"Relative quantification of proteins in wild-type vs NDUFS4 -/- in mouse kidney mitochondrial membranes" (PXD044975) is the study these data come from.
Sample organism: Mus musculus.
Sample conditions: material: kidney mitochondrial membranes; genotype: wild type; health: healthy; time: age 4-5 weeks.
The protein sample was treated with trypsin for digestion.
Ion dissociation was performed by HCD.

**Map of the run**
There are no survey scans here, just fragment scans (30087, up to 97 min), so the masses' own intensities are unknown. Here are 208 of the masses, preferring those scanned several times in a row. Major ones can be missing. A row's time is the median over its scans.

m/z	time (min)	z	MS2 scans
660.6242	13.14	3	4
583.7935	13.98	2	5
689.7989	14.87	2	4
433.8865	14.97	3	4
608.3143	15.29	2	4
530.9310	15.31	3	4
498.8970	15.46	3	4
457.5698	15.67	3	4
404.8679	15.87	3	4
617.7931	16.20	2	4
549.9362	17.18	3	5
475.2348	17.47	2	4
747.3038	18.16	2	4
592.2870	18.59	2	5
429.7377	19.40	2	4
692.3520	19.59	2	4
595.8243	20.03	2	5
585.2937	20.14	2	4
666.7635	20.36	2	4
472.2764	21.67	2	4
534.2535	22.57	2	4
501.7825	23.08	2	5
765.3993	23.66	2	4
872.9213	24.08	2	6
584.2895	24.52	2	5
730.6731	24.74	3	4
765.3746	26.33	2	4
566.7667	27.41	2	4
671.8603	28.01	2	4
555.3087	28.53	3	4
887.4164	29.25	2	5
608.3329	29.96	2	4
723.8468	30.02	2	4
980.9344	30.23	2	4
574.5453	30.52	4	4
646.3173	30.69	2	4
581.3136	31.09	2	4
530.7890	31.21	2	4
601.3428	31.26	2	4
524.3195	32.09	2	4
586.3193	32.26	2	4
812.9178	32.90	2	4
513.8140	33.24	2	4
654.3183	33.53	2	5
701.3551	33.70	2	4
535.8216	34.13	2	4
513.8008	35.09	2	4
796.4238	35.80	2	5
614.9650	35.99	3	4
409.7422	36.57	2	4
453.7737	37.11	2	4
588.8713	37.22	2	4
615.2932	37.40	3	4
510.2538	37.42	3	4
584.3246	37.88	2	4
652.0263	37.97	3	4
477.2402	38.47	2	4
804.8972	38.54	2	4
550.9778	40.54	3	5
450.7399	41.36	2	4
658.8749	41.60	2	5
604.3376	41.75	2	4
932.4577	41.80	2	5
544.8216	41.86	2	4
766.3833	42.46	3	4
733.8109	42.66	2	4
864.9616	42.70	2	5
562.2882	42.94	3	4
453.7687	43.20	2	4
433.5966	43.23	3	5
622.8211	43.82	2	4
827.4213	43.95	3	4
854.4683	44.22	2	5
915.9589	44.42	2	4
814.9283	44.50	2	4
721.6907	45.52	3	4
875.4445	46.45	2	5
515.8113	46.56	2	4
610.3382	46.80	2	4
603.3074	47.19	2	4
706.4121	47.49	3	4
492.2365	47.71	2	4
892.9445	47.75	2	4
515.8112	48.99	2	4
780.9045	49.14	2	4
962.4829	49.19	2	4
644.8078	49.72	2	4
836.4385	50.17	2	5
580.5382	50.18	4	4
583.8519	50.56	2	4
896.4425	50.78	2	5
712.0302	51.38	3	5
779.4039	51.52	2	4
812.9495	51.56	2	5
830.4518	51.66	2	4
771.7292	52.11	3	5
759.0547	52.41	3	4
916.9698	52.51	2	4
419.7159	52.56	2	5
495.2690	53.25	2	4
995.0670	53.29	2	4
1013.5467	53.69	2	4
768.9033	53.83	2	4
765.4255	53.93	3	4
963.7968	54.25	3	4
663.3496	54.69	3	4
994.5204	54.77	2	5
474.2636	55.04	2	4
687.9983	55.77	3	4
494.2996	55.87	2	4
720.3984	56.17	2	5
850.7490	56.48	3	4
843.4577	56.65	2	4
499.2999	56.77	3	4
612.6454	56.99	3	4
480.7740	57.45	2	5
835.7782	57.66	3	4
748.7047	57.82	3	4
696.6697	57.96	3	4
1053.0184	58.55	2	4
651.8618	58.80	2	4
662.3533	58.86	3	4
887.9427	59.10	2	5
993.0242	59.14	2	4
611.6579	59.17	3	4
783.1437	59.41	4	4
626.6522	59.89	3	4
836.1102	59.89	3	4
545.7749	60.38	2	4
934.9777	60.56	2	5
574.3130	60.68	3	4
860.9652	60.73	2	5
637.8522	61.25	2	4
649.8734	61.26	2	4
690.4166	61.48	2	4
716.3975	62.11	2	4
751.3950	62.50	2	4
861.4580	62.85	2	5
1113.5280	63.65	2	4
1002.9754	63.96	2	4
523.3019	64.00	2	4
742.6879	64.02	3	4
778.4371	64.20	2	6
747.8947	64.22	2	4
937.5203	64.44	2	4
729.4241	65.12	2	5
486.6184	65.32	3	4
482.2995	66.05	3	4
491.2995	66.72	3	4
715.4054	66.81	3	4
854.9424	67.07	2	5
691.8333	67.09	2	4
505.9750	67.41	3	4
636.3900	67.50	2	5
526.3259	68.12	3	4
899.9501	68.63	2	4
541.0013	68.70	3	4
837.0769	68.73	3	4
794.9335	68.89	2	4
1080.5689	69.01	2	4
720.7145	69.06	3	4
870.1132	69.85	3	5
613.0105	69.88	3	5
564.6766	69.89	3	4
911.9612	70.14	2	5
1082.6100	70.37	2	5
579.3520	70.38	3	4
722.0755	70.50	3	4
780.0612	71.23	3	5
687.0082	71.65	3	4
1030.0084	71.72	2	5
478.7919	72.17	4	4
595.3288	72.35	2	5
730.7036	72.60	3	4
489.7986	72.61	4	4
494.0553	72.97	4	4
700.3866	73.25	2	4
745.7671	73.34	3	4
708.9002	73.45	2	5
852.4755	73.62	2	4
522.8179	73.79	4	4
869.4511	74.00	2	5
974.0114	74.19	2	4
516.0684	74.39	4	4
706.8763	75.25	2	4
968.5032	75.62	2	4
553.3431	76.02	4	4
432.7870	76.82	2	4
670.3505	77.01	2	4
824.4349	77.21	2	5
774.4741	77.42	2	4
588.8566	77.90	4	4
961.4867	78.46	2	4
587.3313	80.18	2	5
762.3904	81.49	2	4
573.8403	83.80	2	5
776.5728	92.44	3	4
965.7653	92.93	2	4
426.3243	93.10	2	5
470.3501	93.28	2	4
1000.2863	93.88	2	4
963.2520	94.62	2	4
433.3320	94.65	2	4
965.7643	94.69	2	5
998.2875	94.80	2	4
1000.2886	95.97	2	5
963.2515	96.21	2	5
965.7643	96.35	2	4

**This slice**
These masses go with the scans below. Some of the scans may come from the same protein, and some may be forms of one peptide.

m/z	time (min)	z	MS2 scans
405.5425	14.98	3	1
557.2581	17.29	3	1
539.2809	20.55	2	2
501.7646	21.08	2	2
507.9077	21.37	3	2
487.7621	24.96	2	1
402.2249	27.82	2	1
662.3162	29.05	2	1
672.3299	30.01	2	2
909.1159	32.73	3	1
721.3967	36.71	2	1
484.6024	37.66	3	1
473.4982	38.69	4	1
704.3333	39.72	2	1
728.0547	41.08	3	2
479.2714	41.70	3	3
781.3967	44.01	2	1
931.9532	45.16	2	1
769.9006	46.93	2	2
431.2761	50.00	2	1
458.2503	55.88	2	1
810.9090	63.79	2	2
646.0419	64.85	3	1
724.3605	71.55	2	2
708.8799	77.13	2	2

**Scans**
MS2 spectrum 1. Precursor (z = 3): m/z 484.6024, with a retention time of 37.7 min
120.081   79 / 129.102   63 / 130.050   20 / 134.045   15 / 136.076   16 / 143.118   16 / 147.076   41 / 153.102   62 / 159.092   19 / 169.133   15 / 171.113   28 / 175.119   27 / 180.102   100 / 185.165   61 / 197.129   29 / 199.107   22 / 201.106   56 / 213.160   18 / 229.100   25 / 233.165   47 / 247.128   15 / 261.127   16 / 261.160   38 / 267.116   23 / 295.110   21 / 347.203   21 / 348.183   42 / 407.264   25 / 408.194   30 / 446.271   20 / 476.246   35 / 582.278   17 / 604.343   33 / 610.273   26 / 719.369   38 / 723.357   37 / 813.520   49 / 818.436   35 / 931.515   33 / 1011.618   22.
Best hit: IM[+15.9949]FLLVDKETAR
Match probability: 99%
Identified fragments:
120.081: imm F
719.369: y6
818.436: y7
476.246: y4
604.343: y5
931.515: y8
408.194: b3
197.129: b2-CH4SO
175.119: y1
347.203: y3
261.127: b2

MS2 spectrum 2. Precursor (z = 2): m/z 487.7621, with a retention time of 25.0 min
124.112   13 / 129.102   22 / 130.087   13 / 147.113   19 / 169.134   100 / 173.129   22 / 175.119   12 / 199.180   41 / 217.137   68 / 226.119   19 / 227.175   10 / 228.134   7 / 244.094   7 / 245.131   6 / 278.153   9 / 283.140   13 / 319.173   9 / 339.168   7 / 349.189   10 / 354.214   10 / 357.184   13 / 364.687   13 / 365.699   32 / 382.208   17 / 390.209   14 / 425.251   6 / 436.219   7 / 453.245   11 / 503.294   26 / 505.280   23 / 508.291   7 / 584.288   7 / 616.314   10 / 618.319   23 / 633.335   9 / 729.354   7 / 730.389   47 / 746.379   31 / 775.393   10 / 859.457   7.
Best hit: IMPQGVAMK
Match probability: 99%
Identified fragments:
217.137: a2
730.389: y7
365.699: y7²⁺
505.280: y5
129.102: y1-H2O
147.113: y1
382.208: int. PQGV
283.140: int. PQG
357.184: y7-NH3²⁺
130.087: y1-NH3
453.245: int. PQGVA
349.189: y3
616.314: y6-NH3
633.335: y6
278.153: y2
228.134: int. GVA
584.288: int. PQGVAM
245.131: b2

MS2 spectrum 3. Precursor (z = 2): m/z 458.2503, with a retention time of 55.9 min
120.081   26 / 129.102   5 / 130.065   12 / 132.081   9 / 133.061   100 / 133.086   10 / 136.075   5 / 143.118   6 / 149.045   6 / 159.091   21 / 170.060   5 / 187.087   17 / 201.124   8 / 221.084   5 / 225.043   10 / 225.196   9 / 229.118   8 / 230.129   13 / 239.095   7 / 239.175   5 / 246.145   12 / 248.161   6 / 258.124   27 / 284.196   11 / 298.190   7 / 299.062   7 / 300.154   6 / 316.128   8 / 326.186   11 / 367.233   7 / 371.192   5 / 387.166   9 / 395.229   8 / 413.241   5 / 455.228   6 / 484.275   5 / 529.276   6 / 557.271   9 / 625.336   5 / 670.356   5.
Best hit: IADWAIQV
Match probability: 40%
Identified fragments:
159.091: imm W
246.145: y2
557.271: b5
229.118: y2-NH3
300.154: b3
529.276: a5
670.356: b6
413.241: y4-NH3

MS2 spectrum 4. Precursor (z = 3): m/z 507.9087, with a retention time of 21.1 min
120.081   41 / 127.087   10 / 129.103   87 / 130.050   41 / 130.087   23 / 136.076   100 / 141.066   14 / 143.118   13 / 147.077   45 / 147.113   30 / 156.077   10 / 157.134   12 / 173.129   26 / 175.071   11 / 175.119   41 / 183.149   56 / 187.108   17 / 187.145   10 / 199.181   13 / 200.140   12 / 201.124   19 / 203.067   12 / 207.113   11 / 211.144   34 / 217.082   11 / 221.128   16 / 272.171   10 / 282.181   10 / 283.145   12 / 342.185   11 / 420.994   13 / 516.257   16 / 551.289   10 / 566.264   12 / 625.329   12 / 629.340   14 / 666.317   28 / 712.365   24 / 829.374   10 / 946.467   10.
Best hit: MPLATSTDHGHNLQ
Match probability: 40%
Identified fragments:
147.077: y1
130.050: y1-NH3
342.185: b3

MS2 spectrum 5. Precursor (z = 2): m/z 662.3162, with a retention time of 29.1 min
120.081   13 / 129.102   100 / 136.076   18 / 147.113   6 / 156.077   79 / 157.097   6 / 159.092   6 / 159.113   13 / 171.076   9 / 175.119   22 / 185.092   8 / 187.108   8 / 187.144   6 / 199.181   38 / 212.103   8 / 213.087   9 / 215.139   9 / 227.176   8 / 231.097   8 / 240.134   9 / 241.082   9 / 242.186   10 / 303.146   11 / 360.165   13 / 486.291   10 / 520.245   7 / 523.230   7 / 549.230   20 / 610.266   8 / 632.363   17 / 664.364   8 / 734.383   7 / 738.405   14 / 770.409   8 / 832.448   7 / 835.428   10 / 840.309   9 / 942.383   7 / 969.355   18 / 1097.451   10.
Best hit: LLKEDDSYGFH
Match probability: 99%
Identified fragments:
156.077: y1
199.181: a2
549.230: y9²⁺
136.076: imm Y
969.355: y8
120.081: imm F
360.165: y3
303.146: y2
1097.451: y9
242.186: int. LK
840.309: y7
610.266: y5
227.176: b2
523.230: y4

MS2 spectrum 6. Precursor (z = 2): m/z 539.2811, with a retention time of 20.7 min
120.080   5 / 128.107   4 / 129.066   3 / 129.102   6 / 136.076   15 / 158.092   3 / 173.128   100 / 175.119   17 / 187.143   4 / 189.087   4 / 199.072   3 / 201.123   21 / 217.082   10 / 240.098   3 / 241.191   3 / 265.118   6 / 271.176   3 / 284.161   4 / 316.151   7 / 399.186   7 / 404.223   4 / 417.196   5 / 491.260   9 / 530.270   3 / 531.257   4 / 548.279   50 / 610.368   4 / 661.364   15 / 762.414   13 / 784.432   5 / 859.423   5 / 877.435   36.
Best hit: SIDTLGSASAR
Match probability: 99%
Identified fragments:
173.128: a2
548.279: y6
877.435: y9
201.123: b2
175.119: y1
661.364: y7
762.414: y8
217.082: int. DT
491.260: y5
399.186: b4-H2O
316.151: b3
417.196: b4
859.423: y9-H2O
189.087: int. DT-CO
404.223: y4
531.257: y6-NH3
530.270: prec-H2O²⁺
158.092: y1-NH3
199.072: int. DT-H2O

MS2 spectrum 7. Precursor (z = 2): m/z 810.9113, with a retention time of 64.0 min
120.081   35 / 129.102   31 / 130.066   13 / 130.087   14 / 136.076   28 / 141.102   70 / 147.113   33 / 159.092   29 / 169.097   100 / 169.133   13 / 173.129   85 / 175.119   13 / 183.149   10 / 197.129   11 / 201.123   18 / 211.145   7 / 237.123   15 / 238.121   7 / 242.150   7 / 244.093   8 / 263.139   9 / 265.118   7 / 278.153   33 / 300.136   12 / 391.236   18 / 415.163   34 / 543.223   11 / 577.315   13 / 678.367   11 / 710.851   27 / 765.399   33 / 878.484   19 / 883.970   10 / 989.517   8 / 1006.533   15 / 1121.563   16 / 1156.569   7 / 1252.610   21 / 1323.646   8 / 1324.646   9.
Best hit: SIPAMDQLSTWLMK
Match probability: 99%
Identified fragments:
169.097: int. PA
173.129: a2
141.102: int. PA-CO
415.163: int. PAMD
147.113: y1
278.153: y2
765.399: y6
129.102: y1-H2O
159.092: imm W
710.851: y12²⁺
1252.610: y10
878.484: y7
391.236: y3
201.123: b2
1121.563: y9
1006.533: y8
130.087: y1-NH3
577.315: y4
300.136: int. PAM
543.223: int. PAMDQ
678.367: y5
183.149: int. IP-CO
1324.646: y11 iso1
1323.646: y11
244.093: int. DQ
989.517: y8-NH3
242.150: int. QL
211.145: int. IP

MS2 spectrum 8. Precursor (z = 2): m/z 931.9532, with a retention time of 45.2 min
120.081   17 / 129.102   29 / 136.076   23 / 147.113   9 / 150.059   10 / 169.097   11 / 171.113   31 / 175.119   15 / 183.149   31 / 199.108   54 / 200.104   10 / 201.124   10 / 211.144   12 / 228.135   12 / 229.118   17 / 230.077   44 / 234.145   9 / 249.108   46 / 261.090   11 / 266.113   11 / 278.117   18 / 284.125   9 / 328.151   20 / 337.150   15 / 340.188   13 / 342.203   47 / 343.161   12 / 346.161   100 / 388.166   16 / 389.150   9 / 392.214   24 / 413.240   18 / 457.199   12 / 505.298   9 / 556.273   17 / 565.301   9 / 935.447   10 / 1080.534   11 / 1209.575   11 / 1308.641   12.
Best hit: EGPAPIPAPLEATGSEPTE
Match probability: 60%
Identified fragments:
346.161: y3
249.108: y2
328.151: y3-H2O
337.150: b4-H2O
340.188: int. PLE
457.199: y4-H2O
266.113: b3-H2O
565.301: b6
284.125: b3

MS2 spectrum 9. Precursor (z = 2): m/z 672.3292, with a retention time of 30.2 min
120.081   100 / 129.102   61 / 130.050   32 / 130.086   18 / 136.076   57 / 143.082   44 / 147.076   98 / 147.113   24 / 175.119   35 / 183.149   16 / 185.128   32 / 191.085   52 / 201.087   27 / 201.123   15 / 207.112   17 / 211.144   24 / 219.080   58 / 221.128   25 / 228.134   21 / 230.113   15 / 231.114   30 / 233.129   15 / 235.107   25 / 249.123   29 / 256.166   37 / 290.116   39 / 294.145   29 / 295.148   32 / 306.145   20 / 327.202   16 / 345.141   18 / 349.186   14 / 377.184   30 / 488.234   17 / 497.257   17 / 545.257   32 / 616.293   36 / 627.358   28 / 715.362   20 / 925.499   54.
Best hit: SMAEPLVAGPDEK
Match probability: 99%
Identified fragments:
129.102: y1-H2O
219.080: b2
925.499: y9
191.085: a2
290.116: b3
616.293: y6
545.257: y5
147.113: y1
228.134: int. VAG
715.362: y7
130.086: y1-NH3
488.234: y4

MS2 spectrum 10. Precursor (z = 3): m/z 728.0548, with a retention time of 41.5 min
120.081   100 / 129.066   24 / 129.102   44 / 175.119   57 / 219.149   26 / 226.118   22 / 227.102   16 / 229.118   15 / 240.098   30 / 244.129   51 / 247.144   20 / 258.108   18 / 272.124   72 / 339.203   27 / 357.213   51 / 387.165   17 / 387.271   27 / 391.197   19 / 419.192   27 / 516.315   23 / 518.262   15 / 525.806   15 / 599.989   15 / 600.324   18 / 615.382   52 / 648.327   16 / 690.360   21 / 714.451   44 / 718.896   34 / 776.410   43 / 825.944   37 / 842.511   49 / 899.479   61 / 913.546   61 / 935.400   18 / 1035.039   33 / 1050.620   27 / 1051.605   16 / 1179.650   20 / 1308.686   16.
Best hit: IN[+0.9840]GVFVDKEEHAQVVELVR
Match probability: 99%
Identified fragments:
120.081: imm F
272.124: int. N[+0.9840]GV
899.479: y15²⁺
913.546: y8
175.119: y1
615.382: y5
244.129: int. DK
842.511: y7
714.451: y6
776.410: y13²⁺
825.944: y14²⁺
718.896: y12²⁺
1035.039: y18²⁺
387.271: y3
419.192: int. N[+0.9840]GVF
219.149: int. VF-CO
516.315: y4
690.360: y18³⁺
1179.650: y10
247.144: int. VF
1308.686: y11
525.806: y9²⁺
229.118: b2

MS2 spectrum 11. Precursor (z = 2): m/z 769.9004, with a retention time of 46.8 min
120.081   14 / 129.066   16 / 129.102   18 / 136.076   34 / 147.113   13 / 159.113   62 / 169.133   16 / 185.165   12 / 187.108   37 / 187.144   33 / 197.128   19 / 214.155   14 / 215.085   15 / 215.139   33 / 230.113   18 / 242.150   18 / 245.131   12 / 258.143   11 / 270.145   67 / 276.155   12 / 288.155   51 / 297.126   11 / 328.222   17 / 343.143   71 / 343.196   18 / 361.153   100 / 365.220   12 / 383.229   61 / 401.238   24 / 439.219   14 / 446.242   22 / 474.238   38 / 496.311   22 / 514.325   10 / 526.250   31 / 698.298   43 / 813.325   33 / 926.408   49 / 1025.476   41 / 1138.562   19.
Best hit: SVTLLVLDGDSYEK
Match probability: 99%
Identified fragments:
270.145: b3-H2O
159.113: a2
383.229: b4-H2O
288.155: b3
926.408: y8
698.298: y6
1025.476: y9
187.108: b2
136.076: imm Y
813.325: y7
187.144: int. TL-CO
215.139: int. TL
526.250: y4
401.238: b4
496.311: b5-H2O
1138.562: y10
197.128: int. TL-H2O
129.102: y1-H2O
328.222: int. TLL
439.219: y3
147.113: y1
276.155: y2
258.143: y2-H2O
514.325: b5

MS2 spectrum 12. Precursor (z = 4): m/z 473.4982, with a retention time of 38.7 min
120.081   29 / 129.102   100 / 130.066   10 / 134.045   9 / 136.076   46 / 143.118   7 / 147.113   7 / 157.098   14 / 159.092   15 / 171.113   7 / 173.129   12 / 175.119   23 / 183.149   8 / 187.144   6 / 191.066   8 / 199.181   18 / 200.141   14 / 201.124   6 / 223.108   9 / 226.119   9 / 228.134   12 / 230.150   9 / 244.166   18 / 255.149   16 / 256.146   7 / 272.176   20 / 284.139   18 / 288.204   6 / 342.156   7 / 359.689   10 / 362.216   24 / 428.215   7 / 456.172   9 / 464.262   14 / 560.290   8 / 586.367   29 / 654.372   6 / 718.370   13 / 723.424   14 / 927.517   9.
Best hit: LLKEDDSYGFHLNAIR
Match probability: 90%
Identified fragments:
136.076: imm Y
120.081: imm F
586.367: y5
362.216: y6²⁺
175.119: y1
199.181: a2
464.262: y8²⁺
723.424: y6
927.517: y8
342.156: int. GFH
288.204: y2

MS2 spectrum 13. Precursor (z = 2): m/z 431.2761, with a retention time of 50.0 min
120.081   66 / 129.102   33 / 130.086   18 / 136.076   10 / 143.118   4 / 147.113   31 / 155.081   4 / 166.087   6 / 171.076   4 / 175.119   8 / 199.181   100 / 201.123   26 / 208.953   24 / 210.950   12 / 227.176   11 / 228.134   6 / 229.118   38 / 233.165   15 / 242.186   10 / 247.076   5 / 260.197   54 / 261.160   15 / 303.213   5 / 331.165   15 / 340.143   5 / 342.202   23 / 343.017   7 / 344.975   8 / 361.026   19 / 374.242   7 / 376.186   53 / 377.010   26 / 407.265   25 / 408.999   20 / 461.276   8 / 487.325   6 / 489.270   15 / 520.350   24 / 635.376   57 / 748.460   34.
Best hit: LLDFLIK
Match probability: 70%
Not ruled out: LLDLFLK - 10%; LDLLFLK - 5%
Identified fragments (first sequence):
199.181: a2
120.081: imm F
635.376: y5
260.197: y2
376.186: int. LDF
229.118: int. LD
748.460: y6
129.102: y1-H2O
147.113: y1
201.123: int. LD-CO
520.350: y4
342.202: b3
130.086: y1-NH3
233.165: int. FL-CO
261.160: int. FL
489.270: b4
227.176: b2
242.186: y2-H2O
461.276: a4
374.242: int. FLI

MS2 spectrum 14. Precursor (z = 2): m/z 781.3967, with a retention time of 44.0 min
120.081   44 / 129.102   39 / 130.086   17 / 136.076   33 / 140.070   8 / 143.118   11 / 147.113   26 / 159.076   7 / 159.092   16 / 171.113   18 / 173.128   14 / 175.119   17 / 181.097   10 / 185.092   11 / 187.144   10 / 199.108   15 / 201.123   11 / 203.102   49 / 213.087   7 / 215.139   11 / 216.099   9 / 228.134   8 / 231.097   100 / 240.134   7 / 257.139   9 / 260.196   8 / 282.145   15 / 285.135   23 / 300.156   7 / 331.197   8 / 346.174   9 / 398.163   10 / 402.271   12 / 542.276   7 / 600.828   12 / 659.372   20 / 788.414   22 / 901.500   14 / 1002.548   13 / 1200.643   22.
Best hit: TEMPTTLEGAEAAIK
Match probability: 90%
Identified fragments:
231.097: b2
203.102: a2
129.102: y1-H2O
147.113: y1
788.414: y8
1200.643: y12
659.372: y7
171.113: int. PT-CO
130.086: y1-NH3
199.108: int. PT
282.145: int. PTT-H2O
901.500: y9
1002.548: y10
600.828: y12²⁺
402.271: y4
215.139: int. TL
187.144: int. TL-CO
181.097: int. PT-H2O
260.196: y2
213.087: b2-H2O
300.156: int. PTT

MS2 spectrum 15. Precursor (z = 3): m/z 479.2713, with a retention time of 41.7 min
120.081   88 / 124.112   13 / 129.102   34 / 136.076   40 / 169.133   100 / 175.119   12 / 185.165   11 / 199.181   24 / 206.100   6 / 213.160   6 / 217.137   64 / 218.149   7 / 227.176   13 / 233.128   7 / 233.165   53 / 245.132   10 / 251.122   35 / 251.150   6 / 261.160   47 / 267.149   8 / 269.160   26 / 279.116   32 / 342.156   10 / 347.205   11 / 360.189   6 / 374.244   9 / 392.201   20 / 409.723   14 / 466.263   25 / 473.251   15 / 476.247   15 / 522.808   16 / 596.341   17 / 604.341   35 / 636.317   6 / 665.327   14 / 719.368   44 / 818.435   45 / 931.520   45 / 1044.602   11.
Relative to scan 1, this peptide measures about 15.99 Da lighter. Shared peaks include scan 1's y1, y3, y4, y5, y6, y7 and y8. Moved by the same mass: scan 1's b2 to 245.132, b3 to 392.201.
Best hit: IMFLLVDKETAR
Match probability: 99%
Identified fragments:
120.081: imm F
217.137: a2
233.165: int. FL-CO
261.160: int. FL
818.435: y7
931.520: y8
719.368: y6
251.122: int. MF-CO
604.341: y5
279.116: int. MF
466.263: y8²⁺
199.181: int. LL-CO
392.201: b3
596.341: y10²⁺
522.808: y9²⁺
476.247: y4
409.723: y7²⁺
227.176: int. LL
175.119: y1
185.165: int. LV-CO
1044.602: y9
347.205: y3
245.132: b2
374.244: int. FLL
360.189: y6²⁺
213.160: int. LV

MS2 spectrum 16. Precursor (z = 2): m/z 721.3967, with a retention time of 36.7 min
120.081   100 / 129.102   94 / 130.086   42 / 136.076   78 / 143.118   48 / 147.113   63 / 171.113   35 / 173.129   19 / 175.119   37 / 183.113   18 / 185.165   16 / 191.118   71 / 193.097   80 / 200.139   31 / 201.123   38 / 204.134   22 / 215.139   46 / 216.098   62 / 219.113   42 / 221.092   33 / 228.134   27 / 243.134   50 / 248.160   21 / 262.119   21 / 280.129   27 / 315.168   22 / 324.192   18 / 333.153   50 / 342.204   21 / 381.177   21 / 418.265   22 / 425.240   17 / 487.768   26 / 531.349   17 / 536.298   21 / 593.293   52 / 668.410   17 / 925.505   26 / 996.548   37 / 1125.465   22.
Best hit: AFNLAEQHLGLTK
Match probability: 99%
Identified fragments:
120.081: imm F
129.102: y1-H2O
191.118: a2
147.113: y1
333.153: b3
219.113: b2
130.086: y1-NH3
996.548: y9
925.505: y8
418.265: y4
248.160: y2
531.349: y5
668.410: y6

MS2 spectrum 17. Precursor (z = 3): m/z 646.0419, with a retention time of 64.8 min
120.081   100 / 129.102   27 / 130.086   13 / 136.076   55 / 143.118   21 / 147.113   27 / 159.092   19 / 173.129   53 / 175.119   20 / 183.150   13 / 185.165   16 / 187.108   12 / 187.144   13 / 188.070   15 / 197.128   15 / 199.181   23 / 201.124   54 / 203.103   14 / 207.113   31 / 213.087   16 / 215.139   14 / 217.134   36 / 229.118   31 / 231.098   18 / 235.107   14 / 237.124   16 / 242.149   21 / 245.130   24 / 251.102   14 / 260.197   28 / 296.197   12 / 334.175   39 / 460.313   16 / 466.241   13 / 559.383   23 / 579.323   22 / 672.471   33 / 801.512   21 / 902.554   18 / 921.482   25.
Best hit: SIQHLLGDGLTELVTVIK
Match probability: 99%
Identified fragments:
201.124: b2
173.129: a2
672.471: y6
260.197: y2
129.102: y1-H2O
147.113: y1
921.482: b9
559.383: y5
579.323: b5
801.512: y7
902.554: y8
460.313: y4
130.086: y1-NH3
466.241: b4

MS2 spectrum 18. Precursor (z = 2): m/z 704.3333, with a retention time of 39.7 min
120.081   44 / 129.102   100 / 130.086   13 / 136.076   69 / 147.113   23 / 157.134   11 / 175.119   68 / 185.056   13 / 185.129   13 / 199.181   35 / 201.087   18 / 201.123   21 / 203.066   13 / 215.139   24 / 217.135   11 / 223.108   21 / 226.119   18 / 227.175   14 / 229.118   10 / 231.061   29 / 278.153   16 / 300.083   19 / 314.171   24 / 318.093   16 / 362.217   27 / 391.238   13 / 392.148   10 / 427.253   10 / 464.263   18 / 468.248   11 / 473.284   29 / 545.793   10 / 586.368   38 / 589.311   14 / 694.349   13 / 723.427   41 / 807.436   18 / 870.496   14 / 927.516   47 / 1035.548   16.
Relative to scan 12, the neutral mass is about 483.31 Da lighter. Shared peaks include that scan's y1, y5, y6, y6²⁺, y8 and y8²⁺.
Best hit: DDSYGFHLNAIR
Match probability: 99%
Identified fragments:
136.076: imm Y
175.119: y1
927.516: y8
120.081: imm F
723.427: y6
586.368: y5
473.284: y4
231.061: b2
362.217: y6²⁺
300.083: b3-H2O
464.263: y8²⁺
318.093: b3
870.496: y7
589.311: y10²⁺
185.129: int. AI
203.066: a2
157.134: int. AI-CO
545.793: y9²⁺

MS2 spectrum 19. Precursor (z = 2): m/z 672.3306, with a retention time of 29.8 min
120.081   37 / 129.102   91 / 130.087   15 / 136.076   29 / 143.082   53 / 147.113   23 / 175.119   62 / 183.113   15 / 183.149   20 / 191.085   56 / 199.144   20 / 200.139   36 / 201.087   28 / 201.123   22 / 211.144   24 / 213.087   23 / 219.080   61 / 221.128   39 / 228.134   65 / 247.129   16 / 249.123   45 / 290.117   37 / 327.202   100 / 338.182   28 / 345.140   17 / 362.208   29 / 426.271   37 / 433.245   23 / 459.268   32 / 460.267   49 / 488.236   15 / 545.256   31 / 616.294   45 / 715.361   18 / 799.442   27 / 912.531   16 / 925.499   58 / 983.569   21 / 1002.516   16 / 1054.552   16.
The same precursor as scan 9 and at about the same time. Shared peaks include scan 9's b2, b3, y1, y4, y5, y6, y7 and y9.
Best hit: SMAEPLVAGPDEK
Match probability: 99%
Identified fragments:
129.102: y1-H2O
228.134: int. VAG
219.080: b2
925.499: y9
191.085: a2
616.294: y6
290.117: b3
545.256: y5
147.113: y1
715.361: y7
1054.552: y10
130.087: y1-NH3
488.236: y4

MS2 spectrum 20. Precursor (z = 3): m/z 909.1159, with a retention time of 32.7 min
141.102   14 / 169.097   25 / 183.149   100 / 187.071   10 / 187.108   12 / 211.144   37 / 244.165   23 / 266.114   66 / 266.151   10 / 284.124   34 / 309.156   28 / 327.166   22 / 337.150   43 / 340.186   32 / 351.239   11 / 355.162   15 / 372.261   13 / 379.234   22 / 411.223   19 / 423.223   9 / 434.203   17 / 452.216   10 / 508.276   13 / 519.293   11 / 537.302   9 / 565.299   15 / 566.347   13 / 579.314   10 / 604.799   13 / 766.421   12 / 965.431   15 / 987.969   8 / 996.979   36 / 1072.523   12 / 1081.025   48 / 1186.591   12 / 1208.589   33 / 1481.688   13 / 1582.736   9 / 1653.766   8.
Best hit: EGPAPIPAPLEATGSEPTEDAEGHKPK
Match probability: 99%
Identified fragments:
183.149: int. PI-CO
266.114: b3-H2O
1081.025: y21²⁺
337.150: b4-H2O
211.144: int. PI
996.979: y19²⁺
284.124: b3
1208.589: y11
340.186: int. PLE
169.097: int. PA
244.165: y2
327.166: a4
379.234: int. PAPI
411.223: int. APLE
434.203: b5-H2O
565.299: b6
355.162: b4
141.102: int. PA-CO
604.799: y11²⁺
372.261: y3
508.276: int. PAPLE
1481.688: y14
766.421: y7
452.216: b5
266.151: int. PAP
187.071: b2
579.314: int. PAPLEA
1582.736: y15
537.302: a6
1653.766: y16
987.969: y19-H2O²⁺

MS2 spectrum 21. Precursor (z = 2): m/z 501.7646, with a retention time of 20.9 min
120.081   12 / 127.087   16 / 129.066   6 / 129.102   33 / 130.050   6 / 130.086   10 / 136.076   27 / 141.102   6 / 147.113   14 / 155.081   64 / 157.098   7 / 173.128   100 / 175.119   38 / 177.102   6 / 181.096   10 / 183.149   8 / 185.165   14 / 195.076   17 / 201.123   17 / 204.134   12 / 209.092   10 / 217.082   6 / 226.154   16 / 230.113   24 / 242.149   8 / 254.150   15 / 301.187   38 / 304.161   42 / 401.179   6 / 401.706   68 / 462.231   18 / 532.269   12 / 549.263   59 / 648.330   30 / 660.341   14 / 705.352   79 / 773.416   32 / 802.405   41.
Best hit: SIPGVSSAER
Match probability: 99%
Identified fragments:
173.128: a2
705.352: y7
401.706: y8²⁺
155.081: int. PG
549.263: y5
304.161: y2
802.405: y8
175.119: y1
129.102: int. GV-CO
648.330: y6
462.231: y4
201.123: b2
127.087: int. PG-CO
254.150: int. PGV
157.098: int. GV

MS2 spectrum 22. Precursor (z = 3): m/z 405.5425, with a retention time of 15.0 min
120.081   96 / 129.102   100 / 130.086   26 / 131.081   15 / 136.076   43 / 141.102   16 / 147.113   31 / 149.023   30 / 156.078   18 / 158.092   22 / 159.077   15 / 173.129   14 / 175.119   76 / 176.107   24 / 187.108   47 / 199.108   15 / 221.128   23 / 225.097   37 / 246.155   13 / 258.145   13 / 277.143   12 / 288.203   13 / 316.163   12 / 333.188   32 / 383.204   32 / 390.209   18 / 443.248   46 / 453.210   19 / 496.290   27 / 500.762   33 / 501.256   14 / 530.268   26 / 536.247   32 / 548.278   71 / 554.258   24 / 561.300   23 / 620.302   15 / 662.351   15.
Against scan 6, the neutral mass is about 137.06 Da heavier. The peaks in common include that scan's y1 and y6. Shifted by that mass: scan 6's b3 to 453.210 (b4 here), b4 to 554.258 (b5 here).
Best hit: HSIDTLGSASAR
Match probability: 99%
Identified fragments:
175.119: y1
548.278: y6
443.248: int. IDTL
225.097: b2
536.247: b5-H2O
333.188: y3
530.268: y6-H2O
554.258: b5
158.092: y1-NH3
453.210: b4
258.145: int. LGS
246.155: y2
316.163: y3-NH3

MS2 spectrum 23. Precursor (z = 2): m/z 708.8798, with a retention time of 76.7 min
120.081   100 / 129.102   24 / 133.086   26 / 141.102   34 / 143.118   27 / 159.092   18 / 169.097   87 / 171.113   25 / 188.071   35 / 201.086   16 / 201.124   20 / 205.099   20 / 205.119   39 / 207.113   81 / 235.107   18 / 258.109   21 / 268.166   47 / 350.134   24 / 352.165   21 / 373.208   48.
Best hit: AEGLWNLFLPAVS
Match probability: 75%
Identified fragments:
120.081: imm F
373.208: y4
268.166: int. PAV
205.119: y2
258.109: b3
159.092: imm W
201.086: b2

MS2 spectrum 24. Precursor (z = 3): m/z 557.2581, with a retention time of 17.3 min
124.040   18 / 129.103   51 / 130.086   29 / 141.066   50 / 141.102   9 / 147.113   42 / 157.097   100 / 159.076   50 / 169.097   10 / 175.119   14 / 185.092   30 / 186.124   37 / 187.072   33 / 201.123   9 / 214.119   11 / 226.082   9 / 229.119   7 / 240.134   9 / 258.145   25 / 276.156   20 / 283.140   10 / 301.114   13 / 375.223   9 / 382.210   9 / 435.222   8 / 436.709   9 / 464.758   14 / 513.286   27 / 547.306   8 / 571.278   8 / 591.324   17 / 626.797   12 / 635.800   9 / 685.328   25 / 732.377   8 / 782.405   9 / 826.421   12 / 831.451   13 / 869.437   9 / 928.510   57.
Best hit: GENVENASHEEVVEK
Match probability: 99%
Identified fragments:
129.103: y1-H2O
159.076: a2
147.113: y1
187.072: b2
130.086: y1-NH3
258.145: y2-H2O
685.328: y12²⁺
276.156: y2
301.114: b3
626.797: y11-H2O²⁺
869.437: y7
635.800: y11²⁺
375.223: y3
435.222: y7²⁺
571.278: y10²⁺
732.377: y6

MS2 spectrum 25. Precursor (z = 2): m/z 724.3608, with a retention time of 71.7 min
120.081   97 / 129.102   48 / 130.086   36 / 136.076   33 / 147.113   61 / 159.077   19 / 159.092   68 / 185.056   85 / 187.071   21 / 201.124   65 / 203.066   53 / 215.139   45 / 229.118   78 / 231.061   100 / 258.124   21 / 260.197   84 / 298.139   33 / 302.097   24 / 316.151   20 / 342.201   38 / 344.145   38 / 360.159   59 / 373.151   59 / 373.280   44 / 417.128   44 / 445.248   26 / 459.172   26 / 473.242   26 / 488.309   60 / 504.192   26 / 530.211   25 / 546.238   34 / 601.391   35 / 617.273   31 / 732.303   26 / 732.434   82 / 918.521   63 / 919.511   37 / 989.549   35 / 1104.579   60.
Best hit: DDIDAWMLDILK
Match probability: 99%
Identified fragments:
231.061: b2
260.197: y2
732.434: y6
229.118: int. DI
159.092: imm W
201.124: int. DI-CO
918.521: y7
147.113: y1
488.309: y4
1104.579: y9
373.151: int. DAW
360.159: int. MLD
203.066: a2
129.102: y1-H2O
373.280: y3
344.145: b3
342.201: int. LDI
130.086: y1-NH3
601.391: y5
989.549: y8
546.238: int. WMLD
504.192: int. DAWM
473.242: int. MLDI
459.172: b4
530.211: b5
258.124: int. AW
187.071: int. DA
316.151: a3
159.077: int. DA-CO

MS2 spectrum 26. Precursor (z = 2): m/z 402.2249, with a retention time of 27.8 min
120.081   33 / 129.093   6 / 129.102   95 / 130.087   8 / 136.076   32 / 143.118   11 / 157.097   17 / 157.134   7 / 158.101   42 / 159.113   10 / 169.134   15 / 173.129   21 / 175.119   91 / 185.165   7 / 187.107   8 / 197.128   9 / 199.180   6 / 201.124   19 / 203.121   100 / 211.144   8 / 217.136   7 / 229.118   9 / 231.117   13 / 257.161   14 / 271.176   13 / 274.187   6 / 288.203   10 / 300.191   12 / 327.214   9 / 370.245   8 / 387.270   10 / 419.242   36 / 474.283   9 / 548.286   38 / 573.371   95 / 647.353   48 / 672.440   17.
Best hit: GVVEMIR
Match probability: 99%
Identified fragments:
129.102: a2
175.119: y1
647.353: y5
548.286: y4
419.242: y3
157.097: b2
271.176: y2-NH3
288.203: y2

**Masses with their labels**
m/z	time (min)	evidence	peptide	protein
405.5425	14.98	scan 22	HSIDTLGSASAR	Acad11
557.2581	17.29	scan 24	GENVENASHEEVVEK	Pdzk1
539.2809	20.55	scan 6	SIDTLGSASAR	Acad11
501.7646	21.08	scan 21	SIPGVSSAER	Acad11
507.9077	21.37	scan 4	MPLATSTDHGHNLQ (only a guess)	Sptbn1, if the peptide is right
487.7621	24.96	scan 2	IMPQGVAMK	Pdzk1
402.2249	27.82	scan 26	GVVEMIR	Pdzk1
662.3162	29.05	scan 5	LLKEDDSYGFH	Pdzk1
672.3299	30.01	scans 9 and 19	SMAEPLVAGPDEK	Pdzk1
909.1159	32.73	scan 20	EGPAPIPAPLEATGSEPTEDAEGHKPK	Pdzk1
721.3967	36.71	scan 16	AFNLAEQHLGLTK	Sptbn1
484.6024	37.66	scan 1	IM[+15.9949]FLLVDKETAR	Pdzk1
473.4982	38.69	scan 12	LLKEDDSYGFHLNAIR	Pdzk1
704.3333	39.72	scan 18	DDSYGFHLNAIR	Pdzk1
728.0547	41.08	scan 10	IN[+0.9840]GVFVDKEEHAQVVELVR	Pdzk1
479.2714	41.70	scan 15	IMFLLVDKETAR	Pdzk1
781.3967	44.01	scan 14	TEMPTTLEGAEAAIK	Sptbn1
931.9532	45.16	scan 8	EGPAPIPAPLEATGSEPTE (uncertain)	Pdzk1, if the peptide is right
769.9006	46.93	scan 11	SVTLLVLDGDSYEK	Pdzk1
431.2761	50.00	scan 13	LLDFLIK (uncertain)	-
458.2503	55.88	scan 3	IADWAIQV (only a guess)	Acad11, if the peptide is right
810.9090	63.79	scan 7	SIPAMDQLSTWLMK	Acad11
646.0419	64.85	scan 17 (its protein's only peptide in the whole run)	SIQHLLGDGLTELVTVIK	Pex3 (rests on one peptide)
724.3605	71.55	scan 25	DDIDAWMLDILK	Sptbn1
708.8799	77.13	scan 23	AEGLWNLFLPAVS (uncertain)	Acad11, if the peptide is right

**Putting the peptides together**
- Scans 1, 2, 5, 9, 10, 11, 12, 15, 18, 19, 20, 24 and 26: 11 peptides of Na(+)/H(+) exchange regulatory cofactor NHE-RF3 (Pdzk1, Q9JIL4). These scans cover residues 58-76, 81-94, 163-171, 185-199, 207-218, 303-309, 351-377, 381-396 and 473-485 of its 519 residues. Scan 8 may belong here too.
- Scans 6, 7, 21 and 22: 4 peptides of Acyl-CoA dehydrogenase family member 11 (Acad11, Q80XL6). These scans cover residues 131-140, 192-205 and 692-703 of its 779 residues. Scans 3 and 23 may belong here too.
- Scans 14, 16 and 25: 3 peptides of Spectrin beta chain, non-erythrocytic 1 (Sptbn1, Q62261). These scans cover residues 237-249, 754-765 and 1195-1209 of its 2363 residues. Scan 4 may belong here too.